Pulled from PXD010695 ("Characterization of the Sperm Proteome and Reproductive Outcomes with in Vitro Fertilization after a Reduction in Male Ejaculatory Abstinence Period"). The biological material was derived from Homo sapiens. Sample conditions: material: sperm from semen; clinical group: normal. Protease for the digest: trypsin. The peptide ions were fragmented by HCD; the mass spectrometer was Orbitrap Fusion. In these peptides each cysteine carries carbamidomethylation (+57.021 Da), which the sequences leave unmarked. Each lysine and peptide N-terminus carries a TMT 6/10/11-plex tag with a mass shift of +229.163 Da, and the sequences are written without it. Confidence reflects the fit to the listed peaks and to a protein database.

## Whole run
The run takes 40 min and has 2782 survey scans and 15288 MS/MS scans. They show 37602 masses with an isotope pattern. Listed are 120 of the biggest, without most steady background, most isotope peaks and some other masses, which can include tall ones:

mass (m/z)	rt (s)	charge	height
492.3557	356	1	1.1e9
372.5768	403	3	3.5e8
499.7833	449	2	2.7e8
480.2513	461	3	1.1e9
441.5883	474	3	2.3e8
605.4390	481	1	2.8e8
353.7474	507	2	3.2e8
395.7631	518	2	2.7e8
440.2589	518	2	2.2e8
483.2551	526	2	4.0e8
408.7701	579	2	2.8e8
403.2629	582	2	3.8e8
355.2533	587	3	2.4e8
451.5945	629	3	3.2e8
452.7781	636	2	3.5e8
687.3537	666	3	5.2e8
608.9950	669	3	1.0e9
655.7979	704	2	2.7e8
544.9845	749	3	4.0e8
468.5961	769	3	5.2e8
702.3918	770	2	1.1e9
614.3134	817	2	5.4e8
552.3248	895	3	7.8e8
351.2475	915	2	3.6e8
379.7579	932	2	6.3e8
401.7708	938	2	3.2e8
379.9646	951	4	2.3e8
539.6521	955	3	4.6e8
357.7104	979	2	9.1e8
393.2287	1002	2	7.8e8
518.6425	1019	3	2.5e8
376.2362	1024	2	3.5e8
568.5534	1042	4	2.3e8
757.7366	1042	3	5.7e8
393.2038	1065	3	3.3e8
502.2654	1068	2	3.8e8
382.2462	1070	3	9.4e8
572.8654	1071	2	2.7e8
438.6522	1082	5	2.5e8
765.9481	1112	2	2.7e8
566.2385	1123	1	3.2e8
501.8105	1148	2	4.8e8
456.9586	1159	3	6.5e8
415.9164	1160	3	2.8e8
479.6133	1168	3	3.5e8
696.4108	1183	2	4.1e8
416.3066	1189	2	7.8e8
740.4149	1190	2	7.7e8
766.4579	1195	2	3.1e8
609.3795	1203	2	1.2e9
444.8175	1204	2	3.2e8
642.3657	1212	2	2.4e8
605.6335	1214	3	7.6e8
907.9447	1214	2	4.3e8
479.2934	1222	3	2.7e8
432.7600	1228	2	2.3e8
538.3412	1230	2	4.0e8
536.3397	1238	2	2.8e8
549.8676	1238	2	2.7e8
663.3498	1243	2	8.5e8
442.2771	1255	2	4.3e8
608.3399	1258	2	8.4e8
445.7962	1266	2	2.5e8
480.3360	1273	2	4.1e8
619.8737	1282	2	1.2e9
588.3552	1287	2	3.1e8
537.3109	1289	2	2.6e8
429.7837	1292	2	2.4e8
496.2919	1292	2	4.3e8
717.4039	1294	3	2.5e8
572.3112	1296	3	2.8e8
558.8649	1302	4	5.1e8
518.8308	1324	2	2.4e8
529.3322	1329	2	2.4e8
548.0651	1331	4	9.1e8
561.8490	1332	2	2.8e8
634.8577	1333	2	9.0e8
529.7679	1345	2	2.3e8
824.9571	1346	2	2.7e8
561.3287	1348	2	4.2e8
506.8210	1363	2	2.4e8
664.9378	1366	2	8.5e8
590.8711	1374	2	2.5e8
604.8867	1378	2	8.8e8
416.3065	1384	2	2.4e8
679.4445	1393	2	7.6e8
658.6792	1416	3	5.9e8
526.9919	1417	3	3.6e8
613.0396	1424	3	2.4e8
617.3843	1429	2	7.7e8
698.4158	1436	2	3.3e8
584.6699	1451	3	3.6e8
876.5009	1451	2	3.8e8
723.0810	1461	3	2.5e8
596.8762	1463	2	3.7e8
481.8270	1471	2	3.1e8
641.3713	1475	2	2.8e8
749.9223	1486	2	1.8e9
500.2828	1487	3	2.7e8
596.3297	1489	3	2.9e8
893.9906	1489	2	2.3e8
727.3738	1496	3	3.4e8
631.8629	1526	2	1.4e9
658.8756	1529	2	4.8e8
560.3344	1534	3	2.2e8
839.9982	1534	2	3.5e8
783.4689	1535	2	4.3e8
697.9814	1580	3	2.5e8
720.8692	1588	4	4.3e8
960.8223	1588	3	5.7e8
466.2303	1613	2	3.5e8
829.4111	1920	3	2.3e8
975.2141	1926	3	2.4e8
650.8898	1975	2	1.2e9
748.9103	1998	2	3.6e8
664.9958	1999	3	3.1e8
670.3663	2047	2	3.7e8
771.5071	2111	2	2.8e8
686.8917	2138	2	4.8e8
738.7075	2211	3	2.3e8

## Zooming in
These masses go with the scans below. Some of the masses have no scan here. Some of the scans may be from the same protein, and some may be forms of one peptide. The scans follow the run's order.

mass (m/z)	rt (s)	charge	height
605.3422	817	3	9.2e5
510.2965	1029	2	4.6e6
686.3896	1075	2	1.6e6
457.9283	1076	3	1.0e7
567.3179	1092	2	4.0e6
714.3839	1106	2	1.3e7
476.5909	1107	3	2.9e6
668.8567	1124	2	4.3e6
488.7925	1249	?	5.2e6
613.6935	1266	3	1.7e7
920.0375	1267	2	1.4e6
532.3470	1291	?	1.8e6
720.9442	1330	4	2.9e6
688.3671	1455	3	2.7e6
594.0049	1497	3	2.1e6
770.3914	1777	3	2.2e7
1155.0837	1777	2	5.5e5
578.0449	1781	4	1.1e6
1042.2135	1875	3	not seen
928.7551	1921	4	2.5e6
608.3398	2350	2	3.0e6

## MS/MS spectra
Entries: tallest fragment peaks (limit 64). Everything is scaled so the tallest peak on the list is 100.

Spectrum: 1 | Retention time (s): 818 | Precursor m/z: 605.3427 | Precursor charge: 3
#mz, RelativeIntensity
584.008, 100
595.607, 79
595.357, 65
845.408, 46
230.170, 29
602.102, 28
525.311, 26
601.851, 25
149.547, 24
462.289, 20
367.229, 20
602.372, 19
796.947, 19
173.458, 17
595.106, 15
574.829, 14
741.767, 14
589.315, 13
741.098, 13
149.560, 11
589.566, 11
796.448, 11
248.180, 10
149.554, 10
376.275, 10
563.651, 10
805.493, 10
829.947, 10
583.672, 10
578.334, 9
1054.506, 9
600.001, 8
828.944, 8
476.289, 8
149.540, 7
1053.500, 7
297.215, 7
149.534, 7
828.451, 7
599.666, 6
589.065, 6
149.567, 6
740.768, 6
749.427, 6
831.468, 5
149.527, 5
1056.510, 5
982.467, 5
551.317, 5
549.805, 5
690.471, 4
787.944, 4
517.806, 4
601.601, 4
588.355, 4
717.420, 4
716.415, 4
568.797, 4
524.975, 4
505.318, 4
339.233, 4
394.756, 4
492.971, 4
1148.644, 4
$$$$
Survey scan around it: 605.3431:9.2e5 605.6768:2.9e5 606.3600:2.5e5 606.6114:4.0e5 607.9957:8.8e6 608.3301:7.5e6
Peptide: KNSYM(ox)NPEK
Confidence: strong
What each peak is: {"230.170": "tag ion", "376.275": "y1", "394.756": "b3²⁺", "476.289": "b4²⁺", "505.318": "y2", "549.805": "b5²⁺", "584.008": "parent-CH4SO³⁺", "599.666": "parent-NH3³⁺", "600.001": "parent-NH3³⁺+i", "602.372": "y3", "716.415": "y4", "1148.644": "b6-CH4SO"}

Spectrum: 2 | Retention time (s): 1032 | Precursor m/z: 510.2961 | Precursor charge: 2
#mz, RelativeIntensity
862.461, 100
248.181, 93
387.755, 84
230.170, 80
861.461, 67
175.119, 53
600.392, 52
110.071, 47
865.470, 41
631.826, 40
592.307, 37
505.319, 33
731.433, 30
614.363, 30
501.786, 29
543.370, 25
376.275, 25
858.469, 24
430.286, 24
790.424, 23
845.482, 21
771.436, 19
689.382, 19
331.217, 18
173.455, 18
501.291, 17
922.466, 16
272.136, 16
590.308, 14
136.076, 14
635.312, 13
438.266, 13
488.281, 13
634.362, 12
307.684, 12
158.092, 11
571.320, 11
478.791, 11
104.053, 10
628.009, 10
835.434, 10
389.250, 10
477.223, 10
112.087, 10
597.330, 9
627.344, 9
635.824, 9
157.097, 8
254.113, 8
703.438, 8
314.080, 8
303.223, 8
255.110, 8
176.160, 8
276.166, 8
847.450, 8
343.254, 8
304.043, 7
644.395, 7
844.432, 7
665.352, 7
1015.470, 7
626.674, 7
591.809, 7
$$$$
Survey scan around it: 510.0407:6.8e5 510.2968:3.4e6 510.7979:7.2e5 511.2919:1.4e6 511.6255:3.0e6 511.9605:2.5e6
Peptide: TVIGMNR
Confidence: very strong
What each peak is: {"104.053": "Imm-M", "112.087": "Imm-R-NH3", "158.092": "y1-NH3", "175.119": "y1", "230.170": "tag ion", "272.136": "y2-NH3", "303.223": "a1", "331.217": "b1", "430.286": "b2", "477.223": "y4", "501.291": "parent-H2O²⁺", "501.786": "parent-NH3²⁺", "543.370": "b3", "590.308": "y5", "600.392": "b4", "689.382": "y6", "703.438": "a5", "731.433": "b5", "845.482": "b6"}

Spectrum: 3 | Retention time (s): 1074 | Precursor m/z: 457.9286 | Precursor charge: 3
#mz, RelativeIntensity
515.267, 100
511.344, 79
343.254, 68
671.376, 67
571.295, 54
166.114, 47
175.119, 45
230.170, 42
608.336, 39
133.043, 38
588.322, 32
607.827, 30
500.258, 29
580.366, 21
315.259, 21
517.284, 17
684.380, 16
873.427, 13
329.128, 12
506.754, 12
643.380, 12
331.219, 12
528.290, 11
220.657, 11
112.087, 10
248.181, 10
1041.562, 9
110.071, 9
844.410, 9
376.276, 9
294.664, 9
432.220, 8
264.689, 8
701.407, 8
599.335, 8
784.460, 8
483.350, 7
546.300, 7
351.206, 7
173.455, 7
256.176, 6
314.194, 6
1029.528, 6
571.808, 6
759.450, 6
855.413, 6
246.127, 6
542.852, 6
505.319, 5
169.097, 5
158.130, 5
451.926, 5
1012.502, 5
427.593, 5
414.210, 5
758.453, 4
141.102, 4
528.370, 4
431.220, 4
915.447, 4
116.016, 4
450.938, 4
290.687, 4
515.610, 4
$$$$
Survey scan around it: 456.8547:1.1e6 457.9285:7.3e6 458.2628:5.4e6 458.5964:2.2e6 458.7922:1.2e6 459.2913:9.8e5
Peptide: IPACIAGERR
Confidence: very strong
What each peak is: {"112.087": "Imm-R-NH3", "133.043": "Imm-C(cam)", "141.102": "int. PA-CO", "166.114": "y2²⁺", "169.097": "int. PA", "175.119": "y1", "230.170": "tag ion", "294.664": "y5²⁺", "314.194": "y2-NH3", "315.259": "a1", "329.128": "int. PAC", "331.219": "y2", "343.254": "b1", "351.206": "y6²⁺", "414.210": "int. AGER", "431.220": "y7²⁺", "451.926": "parent-H2O³⁺", "483.350": "a3", "500.258": "y4-NH3", "506.754": "y9-NH3²⁺", "511.344": "b3", "515.267": "y9²⁺", "517.284": "y4", "571.295": "y5-NH3", "588.322": "y5", "599.335": "b9²⁺", "643.380": "a4", "671.376": "b4", "684.380": "y6-NH3", "701.407": "y6", "784.460": "b5", "844.410": "y7-NH3", "915.447": "y8-NH3", "1012.502": "y9-NH3", "1029.528": "y9", "1041.562": "b8"}

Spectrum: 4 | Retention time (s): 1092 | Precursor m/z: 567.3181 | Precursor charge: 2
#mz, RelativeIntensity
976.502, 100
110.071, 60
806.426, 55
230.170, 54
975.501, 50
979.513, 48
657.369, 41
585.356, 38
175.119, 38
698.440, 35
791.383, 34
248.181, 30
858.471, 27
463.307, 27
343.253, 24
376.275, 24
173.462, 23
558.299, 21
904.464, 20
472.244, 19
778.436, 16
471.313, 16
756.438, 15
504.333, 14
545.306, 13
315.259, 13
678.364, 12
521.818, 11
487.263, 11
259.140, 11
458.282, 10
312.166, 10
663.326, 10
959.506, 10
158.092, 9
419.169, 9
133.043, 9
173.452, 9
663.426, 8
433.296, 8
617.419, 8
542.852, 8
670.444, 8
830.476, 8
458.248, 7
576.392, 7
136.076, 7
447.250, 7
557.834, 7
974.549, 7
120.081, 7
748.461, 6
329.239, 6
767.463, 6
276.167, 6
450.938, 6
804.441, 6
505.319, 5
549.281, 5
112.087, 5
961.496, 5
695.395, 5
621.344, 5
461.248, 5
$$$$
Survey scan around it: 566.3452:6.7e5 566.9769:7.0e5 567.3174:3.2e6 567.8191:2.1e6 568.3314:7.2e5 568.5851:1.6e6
Peptide: LQNLCTR
Confidence: very strong
What each peak is: {"112.087": "Imm-R-NH3", "133.043": "Imm-C(cam)", "158.092": "y1-NH3", "175.119": "y1", "230.170": "tag ion", "259.140": "y2-NH3", "276.167": "y2", "315.259": "a1", "343.253": "b1", "419.169": "y3-NH3", "471.313": "b2", "549.281": "y4", "585.356": "b3", "663.326": "y5", "670.444": "a4", "698.440": "b4", "791.383": "y6", "830.476": "a5", "858.471": "b5"}

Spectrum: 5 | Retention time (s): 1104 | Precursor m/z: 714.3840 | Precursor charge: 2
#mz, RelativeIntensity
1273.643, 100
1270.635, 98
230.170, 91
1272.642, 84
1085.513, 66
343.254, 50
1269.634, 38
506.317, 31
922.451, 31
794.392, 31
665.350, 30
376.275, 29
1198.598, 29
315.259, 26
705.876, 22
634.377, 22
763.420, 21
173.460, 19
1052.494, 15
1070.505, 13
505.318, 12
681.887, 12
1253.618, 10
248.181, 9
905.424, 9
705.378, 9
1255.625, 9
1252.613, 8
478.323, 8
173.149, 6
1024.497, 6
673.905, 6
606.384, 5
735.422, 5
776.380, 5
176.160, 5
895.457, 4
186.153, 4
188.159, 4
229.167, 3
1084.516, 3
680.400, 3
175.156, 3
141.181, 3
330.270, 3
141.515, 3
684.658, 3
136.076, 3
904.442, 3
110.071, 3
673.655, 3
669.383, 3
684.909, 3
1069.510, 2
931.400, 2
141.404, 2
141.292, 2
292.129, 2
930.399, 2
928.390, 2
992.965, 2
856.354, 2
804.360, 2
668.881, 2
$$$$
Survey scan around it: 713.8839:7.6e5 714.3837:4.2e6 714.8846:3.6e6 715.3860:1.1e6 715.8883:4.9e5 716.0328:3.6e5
Peptide: LYQECEK
Confidence: very strong
What each peak is: {"136.076": "Imm-Y", "230.170": "tag ion", "292.129": "int. YQ", "315.259": "a1", "343.254": "b1", "376.275": "y1", "478.323": "a2", "505.318": "y2", "506.317": "b2", "606.384": "a3", "634.377": "b3", "665.350": "y3", "705.378": "parent-H2O²⁺", "705.876": "parent-NH3²⁺", "735.422": "a4", "763.420": "b4", "776.380": "y4-H2O", "794.392": "y4", "904.442": "y5-H2O", "922.451": "y5", "1024.497": "a6", "1052.494": "b6", "1085.513": "y6"}

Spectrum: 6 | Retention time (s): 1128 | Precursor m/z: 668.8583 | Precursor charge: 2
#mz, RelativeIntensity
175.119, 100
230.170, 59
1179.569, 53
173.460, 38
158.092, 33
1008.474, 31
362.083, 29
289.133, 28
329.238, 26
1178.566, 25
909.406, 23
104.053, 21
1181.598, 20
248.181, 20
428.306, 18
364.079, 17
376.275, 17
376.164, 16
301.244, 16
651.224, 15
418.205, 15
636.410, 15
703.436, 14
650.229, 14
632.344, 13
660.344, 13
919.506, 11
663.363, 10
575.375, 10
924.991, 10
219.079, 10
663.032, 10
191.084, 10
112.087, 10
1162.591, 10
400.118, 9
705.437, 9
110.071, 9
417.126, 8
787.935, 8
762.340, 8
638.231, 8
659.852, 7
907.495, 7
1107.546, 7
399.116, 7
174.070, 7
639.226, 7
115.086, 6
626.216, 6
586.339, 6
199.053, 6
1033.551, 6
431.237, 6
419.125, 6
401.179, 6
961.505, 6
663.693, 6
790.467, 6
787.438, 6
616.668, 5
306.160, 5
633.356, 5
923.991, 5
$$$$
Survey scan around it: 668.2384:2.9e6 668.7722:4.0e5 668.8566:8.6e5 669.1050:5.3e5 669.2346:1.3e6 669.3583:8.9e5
Peptide: VVFQSENER
Confidence: very strong
What each peak is: {"112.087": "Imm-R-NH3", "158.092": "y1-NH3", "175.119": "y1", "230.170": "tag ion", "301.244": "a1", "329.238": "b1", "401.179": "y3-NH3", "418.205": "y3", "428.306": "b2", "575.375": "b3", "659.852": "parent-H2O²⁺", "660.344": "parent-NH3²⁺", "703.436": "b4", "762.340": "y6", "790.467": "b5", "909.406": "y7", "919.506": "b6", "1008.474": "y8", "1033.551": "b7", "1162.591": "b8"}
Likely also present: SLSDTVEK (2+, m/z 668.89): y1 376.275, b4 632.344, y4 705.437, y6 907.495, b7 961.505

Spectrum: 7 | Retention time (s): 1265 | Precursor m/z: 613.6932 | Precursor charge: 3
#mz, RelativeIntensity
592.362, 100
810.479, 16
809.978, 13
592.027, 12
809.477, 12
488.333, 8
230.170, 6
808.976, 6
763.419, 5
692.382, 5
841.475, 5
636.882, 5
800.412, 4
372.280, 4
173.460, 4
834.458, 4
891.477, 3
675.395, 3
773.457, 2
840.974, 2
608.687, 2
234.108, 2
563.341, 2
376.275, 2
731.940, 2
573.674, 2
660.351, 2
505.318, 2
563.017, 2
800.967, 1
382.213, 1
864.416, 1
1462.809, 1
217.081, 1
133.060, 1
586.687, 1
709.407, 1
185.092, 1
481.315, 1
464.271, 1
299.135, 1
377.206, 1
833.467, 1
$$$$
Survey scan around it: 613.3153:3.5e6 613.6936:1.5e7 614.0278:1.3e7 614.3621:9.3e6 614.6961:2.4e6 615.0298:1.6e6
Peptide: M(ox)IMQDKLEK
Confidence: strong
What each peak is: {"230.170": "tag ion", "376.275": "y1", "377.206": "b1", "488.333": "y4²⁺", "505.318": "y2", "592.362": "parent-CH4SO³⁺", "675.395": "y7²⁺", "731.940": "y8²⁺", "800.412": "b5-CH4SO", "864.416": "b5"}

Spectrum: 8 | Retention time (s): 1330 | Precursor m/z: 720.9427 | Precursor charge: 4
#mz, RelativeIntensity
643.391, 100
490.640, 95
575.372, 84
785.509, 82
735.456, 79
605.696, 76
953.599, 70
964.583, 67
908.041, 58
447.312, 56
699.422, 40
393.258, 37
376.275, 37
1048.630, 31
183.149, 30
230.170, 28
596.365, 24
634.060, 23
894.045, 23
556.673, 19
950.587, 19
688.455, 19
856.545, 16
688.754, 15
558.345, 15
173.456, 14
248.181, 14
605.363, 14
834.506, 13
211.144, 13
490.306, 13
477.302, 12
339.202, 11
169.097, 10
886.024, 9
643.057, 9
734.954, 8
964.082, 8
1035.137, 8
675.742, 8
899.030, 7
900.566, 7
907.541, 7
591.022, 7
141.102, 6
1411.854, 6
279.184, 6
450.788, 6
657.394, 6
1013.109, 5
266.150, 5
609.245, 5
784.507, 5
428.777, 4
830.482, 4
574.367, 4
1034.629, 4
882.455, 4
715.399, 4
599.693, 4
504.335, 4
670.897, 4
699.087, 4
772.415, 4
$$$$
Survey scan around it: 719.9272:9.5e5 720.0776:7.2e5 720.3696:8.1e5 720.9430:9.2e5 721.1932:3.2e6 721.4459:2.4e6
Peptide: ANAGKPKDPTFIPAPIQAK
Confidence: very strong
What each peak is: {"141.102": "int. PA-CO", "169.097": "int. PA", "183.149": "int. IP-CO", "211.144": "int. IP", "230.170": "tag ion", "266.150": "int. PAP", "339.202": "int. PIQ", "376.275": "y1", "393.258": "y5²⁺", "428.777": "y6²⁺", "447.312": "y2", "450.788": "b5²⁺", "477.302": "y7²⁺", "490.306": "b6-H2O²⁺", "490.640": "b8³⁺", "556.673": "b10³⁺", "558.345": "y3-NH3", "575.372": "y3", "605.696": "b11³⁺", "643.391": "b12³⁺", "675.742": "b13³⁺", "688.455": "y4", "699.422": "b14³⁺", "735.456": "b8²⁺", "785.509": "y5", "834.506": "b10²⁺", "856.545": "y6", "899.030": "b11-H2O²⁺", "900.566": "b5", "908.041": "b11²⁺", "953.599": "y7", "964.583": "b12²⁺", "1013.109": "b13²⁺", "1048.630": "b14²⁺", "1411.854": "y11"}

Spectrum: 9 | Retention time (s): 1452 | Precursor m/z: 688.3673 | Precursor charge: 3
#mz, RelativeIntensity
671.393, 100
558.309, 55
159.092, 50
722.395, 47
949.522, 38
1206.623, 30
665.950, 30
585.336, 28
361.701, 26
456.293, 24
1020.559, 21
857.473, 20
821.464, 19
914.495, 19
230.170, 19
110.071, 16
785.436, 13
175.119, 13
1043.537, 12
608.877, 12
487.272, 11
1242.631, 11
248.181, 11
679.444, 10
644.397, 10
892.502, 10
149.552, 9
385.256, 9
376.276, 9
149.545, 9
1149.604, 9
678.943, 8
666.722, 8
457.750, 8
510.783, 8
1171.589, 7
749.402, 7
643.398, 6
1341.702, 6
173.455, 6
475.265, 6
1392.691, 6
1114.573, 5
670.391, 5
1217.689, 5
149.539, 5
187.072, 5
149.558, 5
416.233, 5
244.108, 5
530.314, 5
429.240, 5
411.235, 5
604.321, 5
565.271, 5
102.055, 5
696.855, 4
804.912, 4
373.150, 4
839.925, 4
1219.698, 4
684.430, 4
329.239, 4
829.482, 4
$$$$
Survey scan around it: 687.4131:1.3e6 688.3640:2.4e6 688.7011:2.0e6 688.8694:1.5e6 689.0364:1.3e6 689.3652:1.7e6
Peptide: GEAALWGEAGAVHEAPLR
Confidence: very strong
What each peak is: {"102.055": "Imm-E", "110.071": "Imm-H", "159.092": "Imm-W", "175.119": "y1", "187.072": "int. GE", "230.170": "tag ion", "244.108": "int. WG", "361.701": "y6²⁺", "373.150": "int. WGE", "385.256": "y3", "411.235": "y7²⁺", "416.233": "b2", "456.293": "y4", "475.265": "y9²⁺", "487.272": "b3", "510.783": "y10²⁺", "530.314": "a4", "558.309": "b4", "585.336": "y5", "643.398": "a5", "671.393": "b5", "696.855": "y13²⁺", "722.395": "y6", "821.464": "y7", "829.482": "a6", "839.925": "b15²⁺", "857.473": "b6", "892.502": "y8", "914.495": "b7", "949.522": "y9", "1020.559": "y10", "1043.537": "b8", "1114.573": "b9", "1149.604": "y11", "1171.589": "b10", "1206.623": "y12", "1242.631": "b11", "1341.702": "b12", "1392.691": "y13"}

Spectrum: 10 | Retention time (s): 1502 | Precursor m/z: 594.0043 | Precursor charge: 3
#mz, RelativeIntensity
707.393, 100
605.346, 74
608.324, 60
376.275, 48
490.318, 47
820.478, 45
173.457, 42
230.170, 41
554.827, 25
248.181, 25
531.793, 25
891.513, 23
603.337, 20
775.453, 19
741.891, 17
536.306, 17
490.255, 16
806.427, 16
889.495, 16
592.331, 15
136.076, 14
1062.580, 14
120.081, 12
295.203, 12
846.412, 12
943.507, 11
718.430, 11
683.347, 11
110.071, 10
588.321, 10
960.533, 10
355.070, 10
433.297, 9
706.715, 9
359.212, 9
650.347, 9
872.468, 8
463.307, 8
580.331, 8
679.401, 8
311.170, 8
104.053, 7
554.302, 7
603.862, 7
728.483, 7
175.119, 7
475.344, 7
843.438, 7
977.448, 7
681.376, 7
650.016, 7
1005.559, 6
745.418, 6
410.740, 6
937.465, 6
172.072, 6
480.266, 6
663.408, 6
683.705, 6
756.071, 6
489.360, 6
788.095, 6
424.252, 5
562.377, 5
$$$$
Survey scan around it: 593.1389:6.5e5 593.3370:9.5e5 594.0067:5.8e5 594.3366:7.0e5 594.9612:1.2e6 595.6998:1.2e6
Peptide: YSQVLANGLDNK
Confidence: very strong
What each peak is: {"136.076": "Imm-Y", "172.072": "int. NG", "230.170": "tag ion", "376.275": "y1", "480.266": "b2", "490.318": "y2", "580.331": "a3", "605.346": "y3", "608.324": "b3", "679.401": "a4", "707.393": "b4", "718.430": "y4", "775.453": "y5", "820.478": "b5", "872.468": "y6-NH3", "889.495": "y6", "891.513": "b6", "943.507": "y7-NH3", "960.533": "y7", "1005.559": "b7", "1062.580": "b8"}

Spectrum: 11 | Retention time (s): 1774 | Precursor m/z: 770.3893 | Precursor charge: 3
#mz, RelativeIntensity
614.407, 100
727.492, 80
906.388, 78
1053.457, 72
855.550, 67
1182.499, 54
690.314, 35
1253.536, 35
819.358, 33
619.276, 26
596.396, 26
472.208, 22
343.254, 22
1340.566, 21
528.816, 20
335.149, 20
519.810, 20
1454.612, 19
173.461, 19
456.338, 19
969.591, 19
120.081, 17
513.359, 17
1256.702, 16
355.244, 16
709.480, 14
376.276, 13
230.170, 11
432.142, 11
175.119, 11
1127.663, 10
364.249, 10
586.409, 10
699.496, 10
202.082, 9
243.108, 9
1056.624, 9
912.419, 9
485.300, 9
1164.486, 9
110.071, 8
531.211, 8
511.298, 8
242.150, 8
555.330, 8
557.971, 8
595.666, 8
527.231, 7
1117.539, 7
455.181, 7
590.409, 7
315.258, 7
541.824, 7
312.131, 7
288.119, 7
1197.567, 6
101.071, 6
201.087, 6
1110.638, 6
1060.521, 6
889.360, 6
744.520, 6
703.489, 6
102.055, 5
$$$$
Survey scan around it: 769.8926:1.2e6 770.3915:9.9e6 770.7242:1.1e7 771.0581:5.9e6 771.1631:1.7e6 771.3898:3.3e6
Peptide: IIGTLQNSAEFSEAFHCR
Confidence: very strong
What each peak is: {"101.071": "Imm-Q", "102.055": "Imm-E", "110.071": "Imm-H", "120.081": "Imm-F", "175.119": "y1", "201.087": "int. AE", "202.082": "int. NS", "230.170": "tag ion", "242.150": "int. LQ", "243.108": "int. QN", "288.119": "int. SAE", "315.258": "a1", "335.149": "y2", "343.254": "b1", "455.181": "y3-NH3", "456.338": "b2", "472.208": "y3", "513.359": "b3", "527.231": "y8²⁺", "586.409": "a4", "596.396": "b4-H2O", "614.407": "b4", "619.276": "y4", "690.314": "y5", "699.496": "a5", "709.480": "b5-H2O", "727.492": "b5", "819.358": "y6", "855.550": "b6", "889.360": "y7-NH3", "906.388": "y7", "969.591": "b7", "1053.457": "y8", "1056.624": "b8", "1110.638": "b9-NH3", "1127.663": "b9", "1164.486": "y9-H2O", "1182.499": "y9", "1253.536": "y10", "1256.702": "b10", "1340.566": "y11", "1454.612": "y12"}

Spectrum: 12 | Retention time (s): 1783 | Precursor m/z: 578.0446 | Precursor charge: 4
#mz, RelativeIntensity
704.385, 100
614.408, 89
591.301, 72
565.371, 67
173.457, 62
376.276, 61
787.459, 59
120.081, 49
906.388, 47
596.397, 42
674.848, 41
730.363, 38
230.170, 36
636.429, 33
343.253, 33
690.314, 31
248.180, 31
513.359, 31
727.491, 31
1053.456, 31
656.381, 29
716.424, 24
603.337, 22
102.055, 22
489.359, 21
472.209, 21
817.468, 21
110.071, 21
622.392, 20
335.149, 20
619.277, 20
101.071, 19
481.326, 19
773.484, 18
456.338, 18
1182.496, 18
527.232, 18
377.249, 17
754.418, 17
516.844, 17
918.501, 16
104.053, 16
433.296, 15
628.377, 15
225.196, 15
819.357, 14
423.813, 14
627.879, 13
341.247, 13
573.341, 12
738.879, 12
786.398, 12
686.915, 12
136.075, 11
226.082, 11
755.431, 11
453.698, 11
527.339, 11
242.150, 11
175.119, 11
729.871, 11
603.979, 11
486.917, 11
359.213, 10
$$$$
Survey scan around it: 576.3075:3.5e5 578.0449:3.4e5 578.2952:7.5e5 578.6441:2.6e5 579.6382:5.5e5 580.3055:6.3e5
The same neutral mass as scan 11, in a different charge state and at about the same time. Shared peaks include scan 11's y3, y4, y5, y6, y7, y8, y8²⁺ and y9.
Peptide: IIGTLQNSAEFSEAFHCR
Confidence: very strong
What each peak is: {"101.071": "Imm-Q", "102.055": "Imm-E", "110.071": "Imm-H", "120.081": "Imm-F", "175.119": "y1", "230.170": "tag ion", "335.149": "y2", "343.253": "b1", "453.698": "y7²⁺", "456.338": "b2", "472.209": "y3", "513.359": "b3", "527.232": "y8²⁺", "596.397": "b4-H2O", "614.408": "b4", "619.277": "y4", "690.314": "y5", "727.491": "b5", "819.357": "y6", "906.388": "y7", "1053.456": "y8", "1182.496": "y9"}

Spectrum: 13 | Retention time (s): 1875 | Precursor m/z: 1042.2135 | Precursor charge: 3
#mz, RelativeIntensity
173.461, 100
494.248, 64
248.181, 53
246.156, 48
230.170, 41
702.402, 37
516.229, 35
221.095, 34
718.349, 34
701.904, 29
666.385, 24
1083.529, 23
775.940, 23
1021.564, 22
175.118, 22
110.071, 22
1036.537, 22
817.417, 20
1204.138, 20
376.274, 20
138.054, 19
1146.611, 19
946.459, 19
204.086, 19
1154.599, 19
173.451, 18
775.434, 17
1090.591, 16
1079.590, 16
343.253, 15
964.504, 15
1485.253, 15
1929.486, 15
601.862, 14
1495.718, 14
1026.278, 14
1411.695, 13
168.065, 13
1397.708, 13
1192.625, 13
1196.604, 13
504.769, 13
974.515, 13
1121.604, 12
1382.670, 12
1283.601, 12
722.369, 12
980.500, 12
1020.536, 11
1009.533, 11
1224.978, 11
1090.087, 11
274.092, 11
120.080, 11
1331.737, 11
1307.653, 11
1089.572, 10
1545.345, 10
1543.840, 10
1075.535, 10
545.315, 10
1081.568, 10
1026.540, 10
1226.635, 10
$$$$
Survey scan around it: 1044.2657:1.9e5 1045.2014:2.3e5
Peptide: KEPFELEAFYTNLHEVPYPDAR picked at isotope +1
Confidence: very strong
What each peak is: {"110.071": "Imm-H", "120.080": "Imm-F", "175.118": "y1", "230.170": "tag ion", "246.156": "y2", "545.315": "b5²⁺", "601.862": "b6²⁺", "666.385": "b7²⁺", "701.904": "b8²⁺", "702.402": "b8²⁺+i", "718.349": "y6", "775.434": "b9²⁺", "775.940": "b9²⁺+i", "817.417": "y7", "946.459": "y8", "964.504": "b12²⁺", "1083.529": "y9", "1089.572": "b14²⁺", "1196.604": "y10", "1411.695": "y12"}

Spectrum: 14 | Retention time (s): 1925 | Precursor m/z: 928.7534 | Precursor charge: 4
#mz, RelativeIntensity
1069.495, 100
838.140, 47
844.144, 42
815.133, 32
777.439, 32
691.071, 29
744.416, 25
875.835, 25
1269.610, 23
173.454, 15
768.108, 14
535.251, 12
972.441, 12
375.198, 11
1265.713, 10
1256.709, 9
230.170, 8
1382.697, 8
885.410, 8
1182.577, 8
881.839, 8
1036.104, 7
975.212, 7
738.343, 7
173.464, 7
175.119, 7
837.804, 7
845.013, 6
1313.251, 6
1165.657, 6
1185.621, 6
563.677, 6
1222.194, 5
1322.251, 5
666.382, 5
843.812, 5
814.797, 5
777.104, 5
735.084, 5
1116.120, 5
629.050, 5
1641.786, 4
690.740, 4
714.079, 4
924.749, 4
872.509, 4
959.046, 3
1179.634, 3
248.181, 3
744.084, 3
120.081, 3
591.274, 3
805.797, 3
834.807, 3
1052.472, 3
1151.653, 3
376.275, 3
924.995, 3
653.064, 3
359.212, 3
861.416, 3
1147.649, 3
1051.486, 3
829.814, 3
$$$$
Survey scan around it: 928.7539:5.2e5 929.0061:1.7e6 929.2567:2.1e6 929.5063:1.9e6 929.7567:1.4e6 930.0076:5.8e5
Peptide: ETSENALKKPVADCVISIPSFFTDAER
Confidence: very strong
What each peak is: {"120.081": "Imm-F", "175.119": "y1", "230.170": "tag ion", "359.212": "b1", "375.198": "y3", "535.251": "y9²⁺", "563.677": "b9³⁺", "591.274": "y5", "629.050": "b11³⁺", "666.382": "b8²⁺", "691.071": "b13³⁺", "738.343": "y6", "744.416": "b14³⁺", "777.439": "b15³⁺", "815.133": "b16³⁺", "844.144": "b17³⁺", "845.013": "b9²⁺", "861.416": "b6", "881.839": "b18³⁺", "885.410": "y7", "972.441": "y8", "1036.104": "b13²⁺", "1051.486": "y9-H2O", "1052.472": "y9-NH3", "1069.495": "y9", "1116.120": "b14²⁺", "1165.657": "b15²⁺", "1182.577": "y10", "1222.194": "b16²⁺", "1256.709": "b17-H2O²⁺", "1265.713": "b17²⁺", "1269.610": "y11", "1313.251": "b18-H2O²⁺", "1322.251": "b18²⁺", "1382.697": "y12", "1641.786": "y14"}

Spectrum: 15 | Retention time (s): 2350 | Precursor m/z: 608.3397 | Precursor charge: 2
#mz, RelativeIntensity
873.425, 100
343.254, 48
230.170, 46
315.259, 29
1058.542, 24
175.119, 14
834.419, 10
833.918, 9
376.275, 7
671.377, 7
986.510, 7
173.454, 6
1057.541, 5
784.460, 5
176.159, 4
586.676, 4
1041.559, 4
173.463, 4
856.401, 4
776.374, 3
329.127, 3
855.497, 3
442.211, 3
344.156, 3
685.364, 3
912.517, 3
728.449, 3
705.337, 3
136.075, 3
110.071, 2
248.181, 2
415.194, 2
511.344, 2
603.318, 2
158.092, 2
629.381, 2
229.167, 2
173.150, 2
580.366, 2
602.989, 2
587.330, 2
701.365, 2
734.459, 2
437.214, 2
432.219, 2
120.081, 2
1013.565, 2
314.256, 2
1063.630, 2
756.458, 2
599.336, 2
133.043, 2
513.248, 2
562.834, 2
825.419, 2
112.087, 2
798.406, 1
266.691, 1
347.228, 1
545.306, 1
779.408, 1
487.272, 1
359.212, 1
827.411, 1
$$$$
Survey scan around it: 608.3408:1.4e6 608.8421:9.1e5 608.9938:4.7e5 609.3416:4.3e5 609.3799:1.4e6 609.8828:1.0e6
Compared with scan 3, this peptide measures about 156.10 Da lighter. The peaks in common include scan 3's b1, b3, b4, b5, b8 and y1. Moved by the same mass, divided by the ion's charge: that scan's y5 to 432.219 (y4 here), y6 to 545.306 (y5 here), y9 to 873.425 (y8 here), y9²⁺ to 437.214 (y8²⁺ here).
Peptide: IPACIAGER
Confidence: very strong
What each peak is: {"112.087": "Imm-R-NH3", "133.043": "Imm-C(cam)", "158.092": "y1-NH3", "175.119": "y1", "230.170": "tag ion", "315.259": "a1", "329.127": "int. PAC", "343.254": "b1", "344.156": "y3-NH3", "415.194": "y4-NH3", "432.219": "y4", "437.214": "y8²⁺", "442.211": "int. PACI", "511.344": "b3", "513.248": "int. PACIA", "545.306": "y5", "599.336": "parent-H2O²⁺", "671.377": "b4", "705.337": "y6", "776.374": "y7", "784.460": "b5", "855.497": "b6", "856.401": "y8-NH3", "873.425": "y8", "912.517": "b7", "1013.565": "a8", "1041.559": "b8"}

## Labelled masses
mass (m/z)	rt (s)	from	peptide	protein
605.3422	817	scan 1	KNSYM(ox)NPEK	MME
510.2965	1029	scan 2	TVIGMNR	DOCK5
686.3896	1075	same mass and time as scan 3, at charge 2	IPACIAGERR	DEFA1 (or a close relative)
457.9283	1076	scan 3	IPACIAGERR	DEFA1 (or a close relative)
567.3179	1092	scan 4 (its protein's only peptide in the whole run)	LQNLCTR	APAF1 (rests on one peptide)
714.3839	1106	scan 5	LYQECEK	HSPA4L (or a close relative)
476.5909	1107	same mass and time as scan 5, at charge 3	LYQECEK	HSPA4L (or a close relative)
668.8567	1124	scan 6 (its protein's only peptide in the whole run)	VVFQSENER	MYO5C (rests on one peptide)
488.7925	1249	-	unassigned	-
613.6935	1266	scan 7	M(ox)IMQDKLEK	HSPA4L (or a close relative)
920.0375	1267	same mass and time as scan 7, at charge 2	M(ox)IMQDKLEK	HSPA4L (or a close relative)
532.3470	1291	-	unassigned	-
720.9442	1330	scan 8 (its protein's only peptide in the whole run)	ANAGKPKDPTFIPAPIQAK	AGT (rests on one peptide)
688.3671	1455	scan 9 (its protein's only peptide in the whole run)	GEAALWGEAGAVHEAPLR	ERICH3 (rests on one peptide)
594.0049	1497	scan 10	YSQVLANGLDNK	RPS18
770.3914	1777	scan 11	IIGTLQNSAEFSEAFHCR	MME
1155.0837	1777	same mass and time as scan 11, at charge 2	IIGTLQNSAEFSEAFHCR	MME
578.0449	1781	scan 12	IIGTLQNSAEFSEAFHCR	MME
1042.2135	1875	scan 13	KEPFELEAFYTNLHEVPYPDAR picked at isotope +1	HSPA4L
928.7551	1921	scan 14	ETSENALKKPVADCVISIPSFFTDAER	HSPA4L
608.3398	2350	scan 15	IPACIAGER	DEFA1 (or a close relative)

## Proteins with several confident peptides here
- Scans 1, 11 and 12: 2 peptides of Neprilysin (MME, P08473). These scans cover residues 719-745 of its 750 residues.
- Scans 3 and 15: 2 peptides of Neutrophil defensin 1 (DEFA1, P59665). These scans cover residues 70-79 of its 94 residues. Each could also come from a close relative.
- Scans 5, 7, 13 and 14: 4 peptides of Heat shock 70 kDa protein 4L (HSPA4L, O95757). These scans cover residues 127-153, 266-272, 437-458 and 607-615 of its 839 residues. 2 of the peptides could also come from a close relative.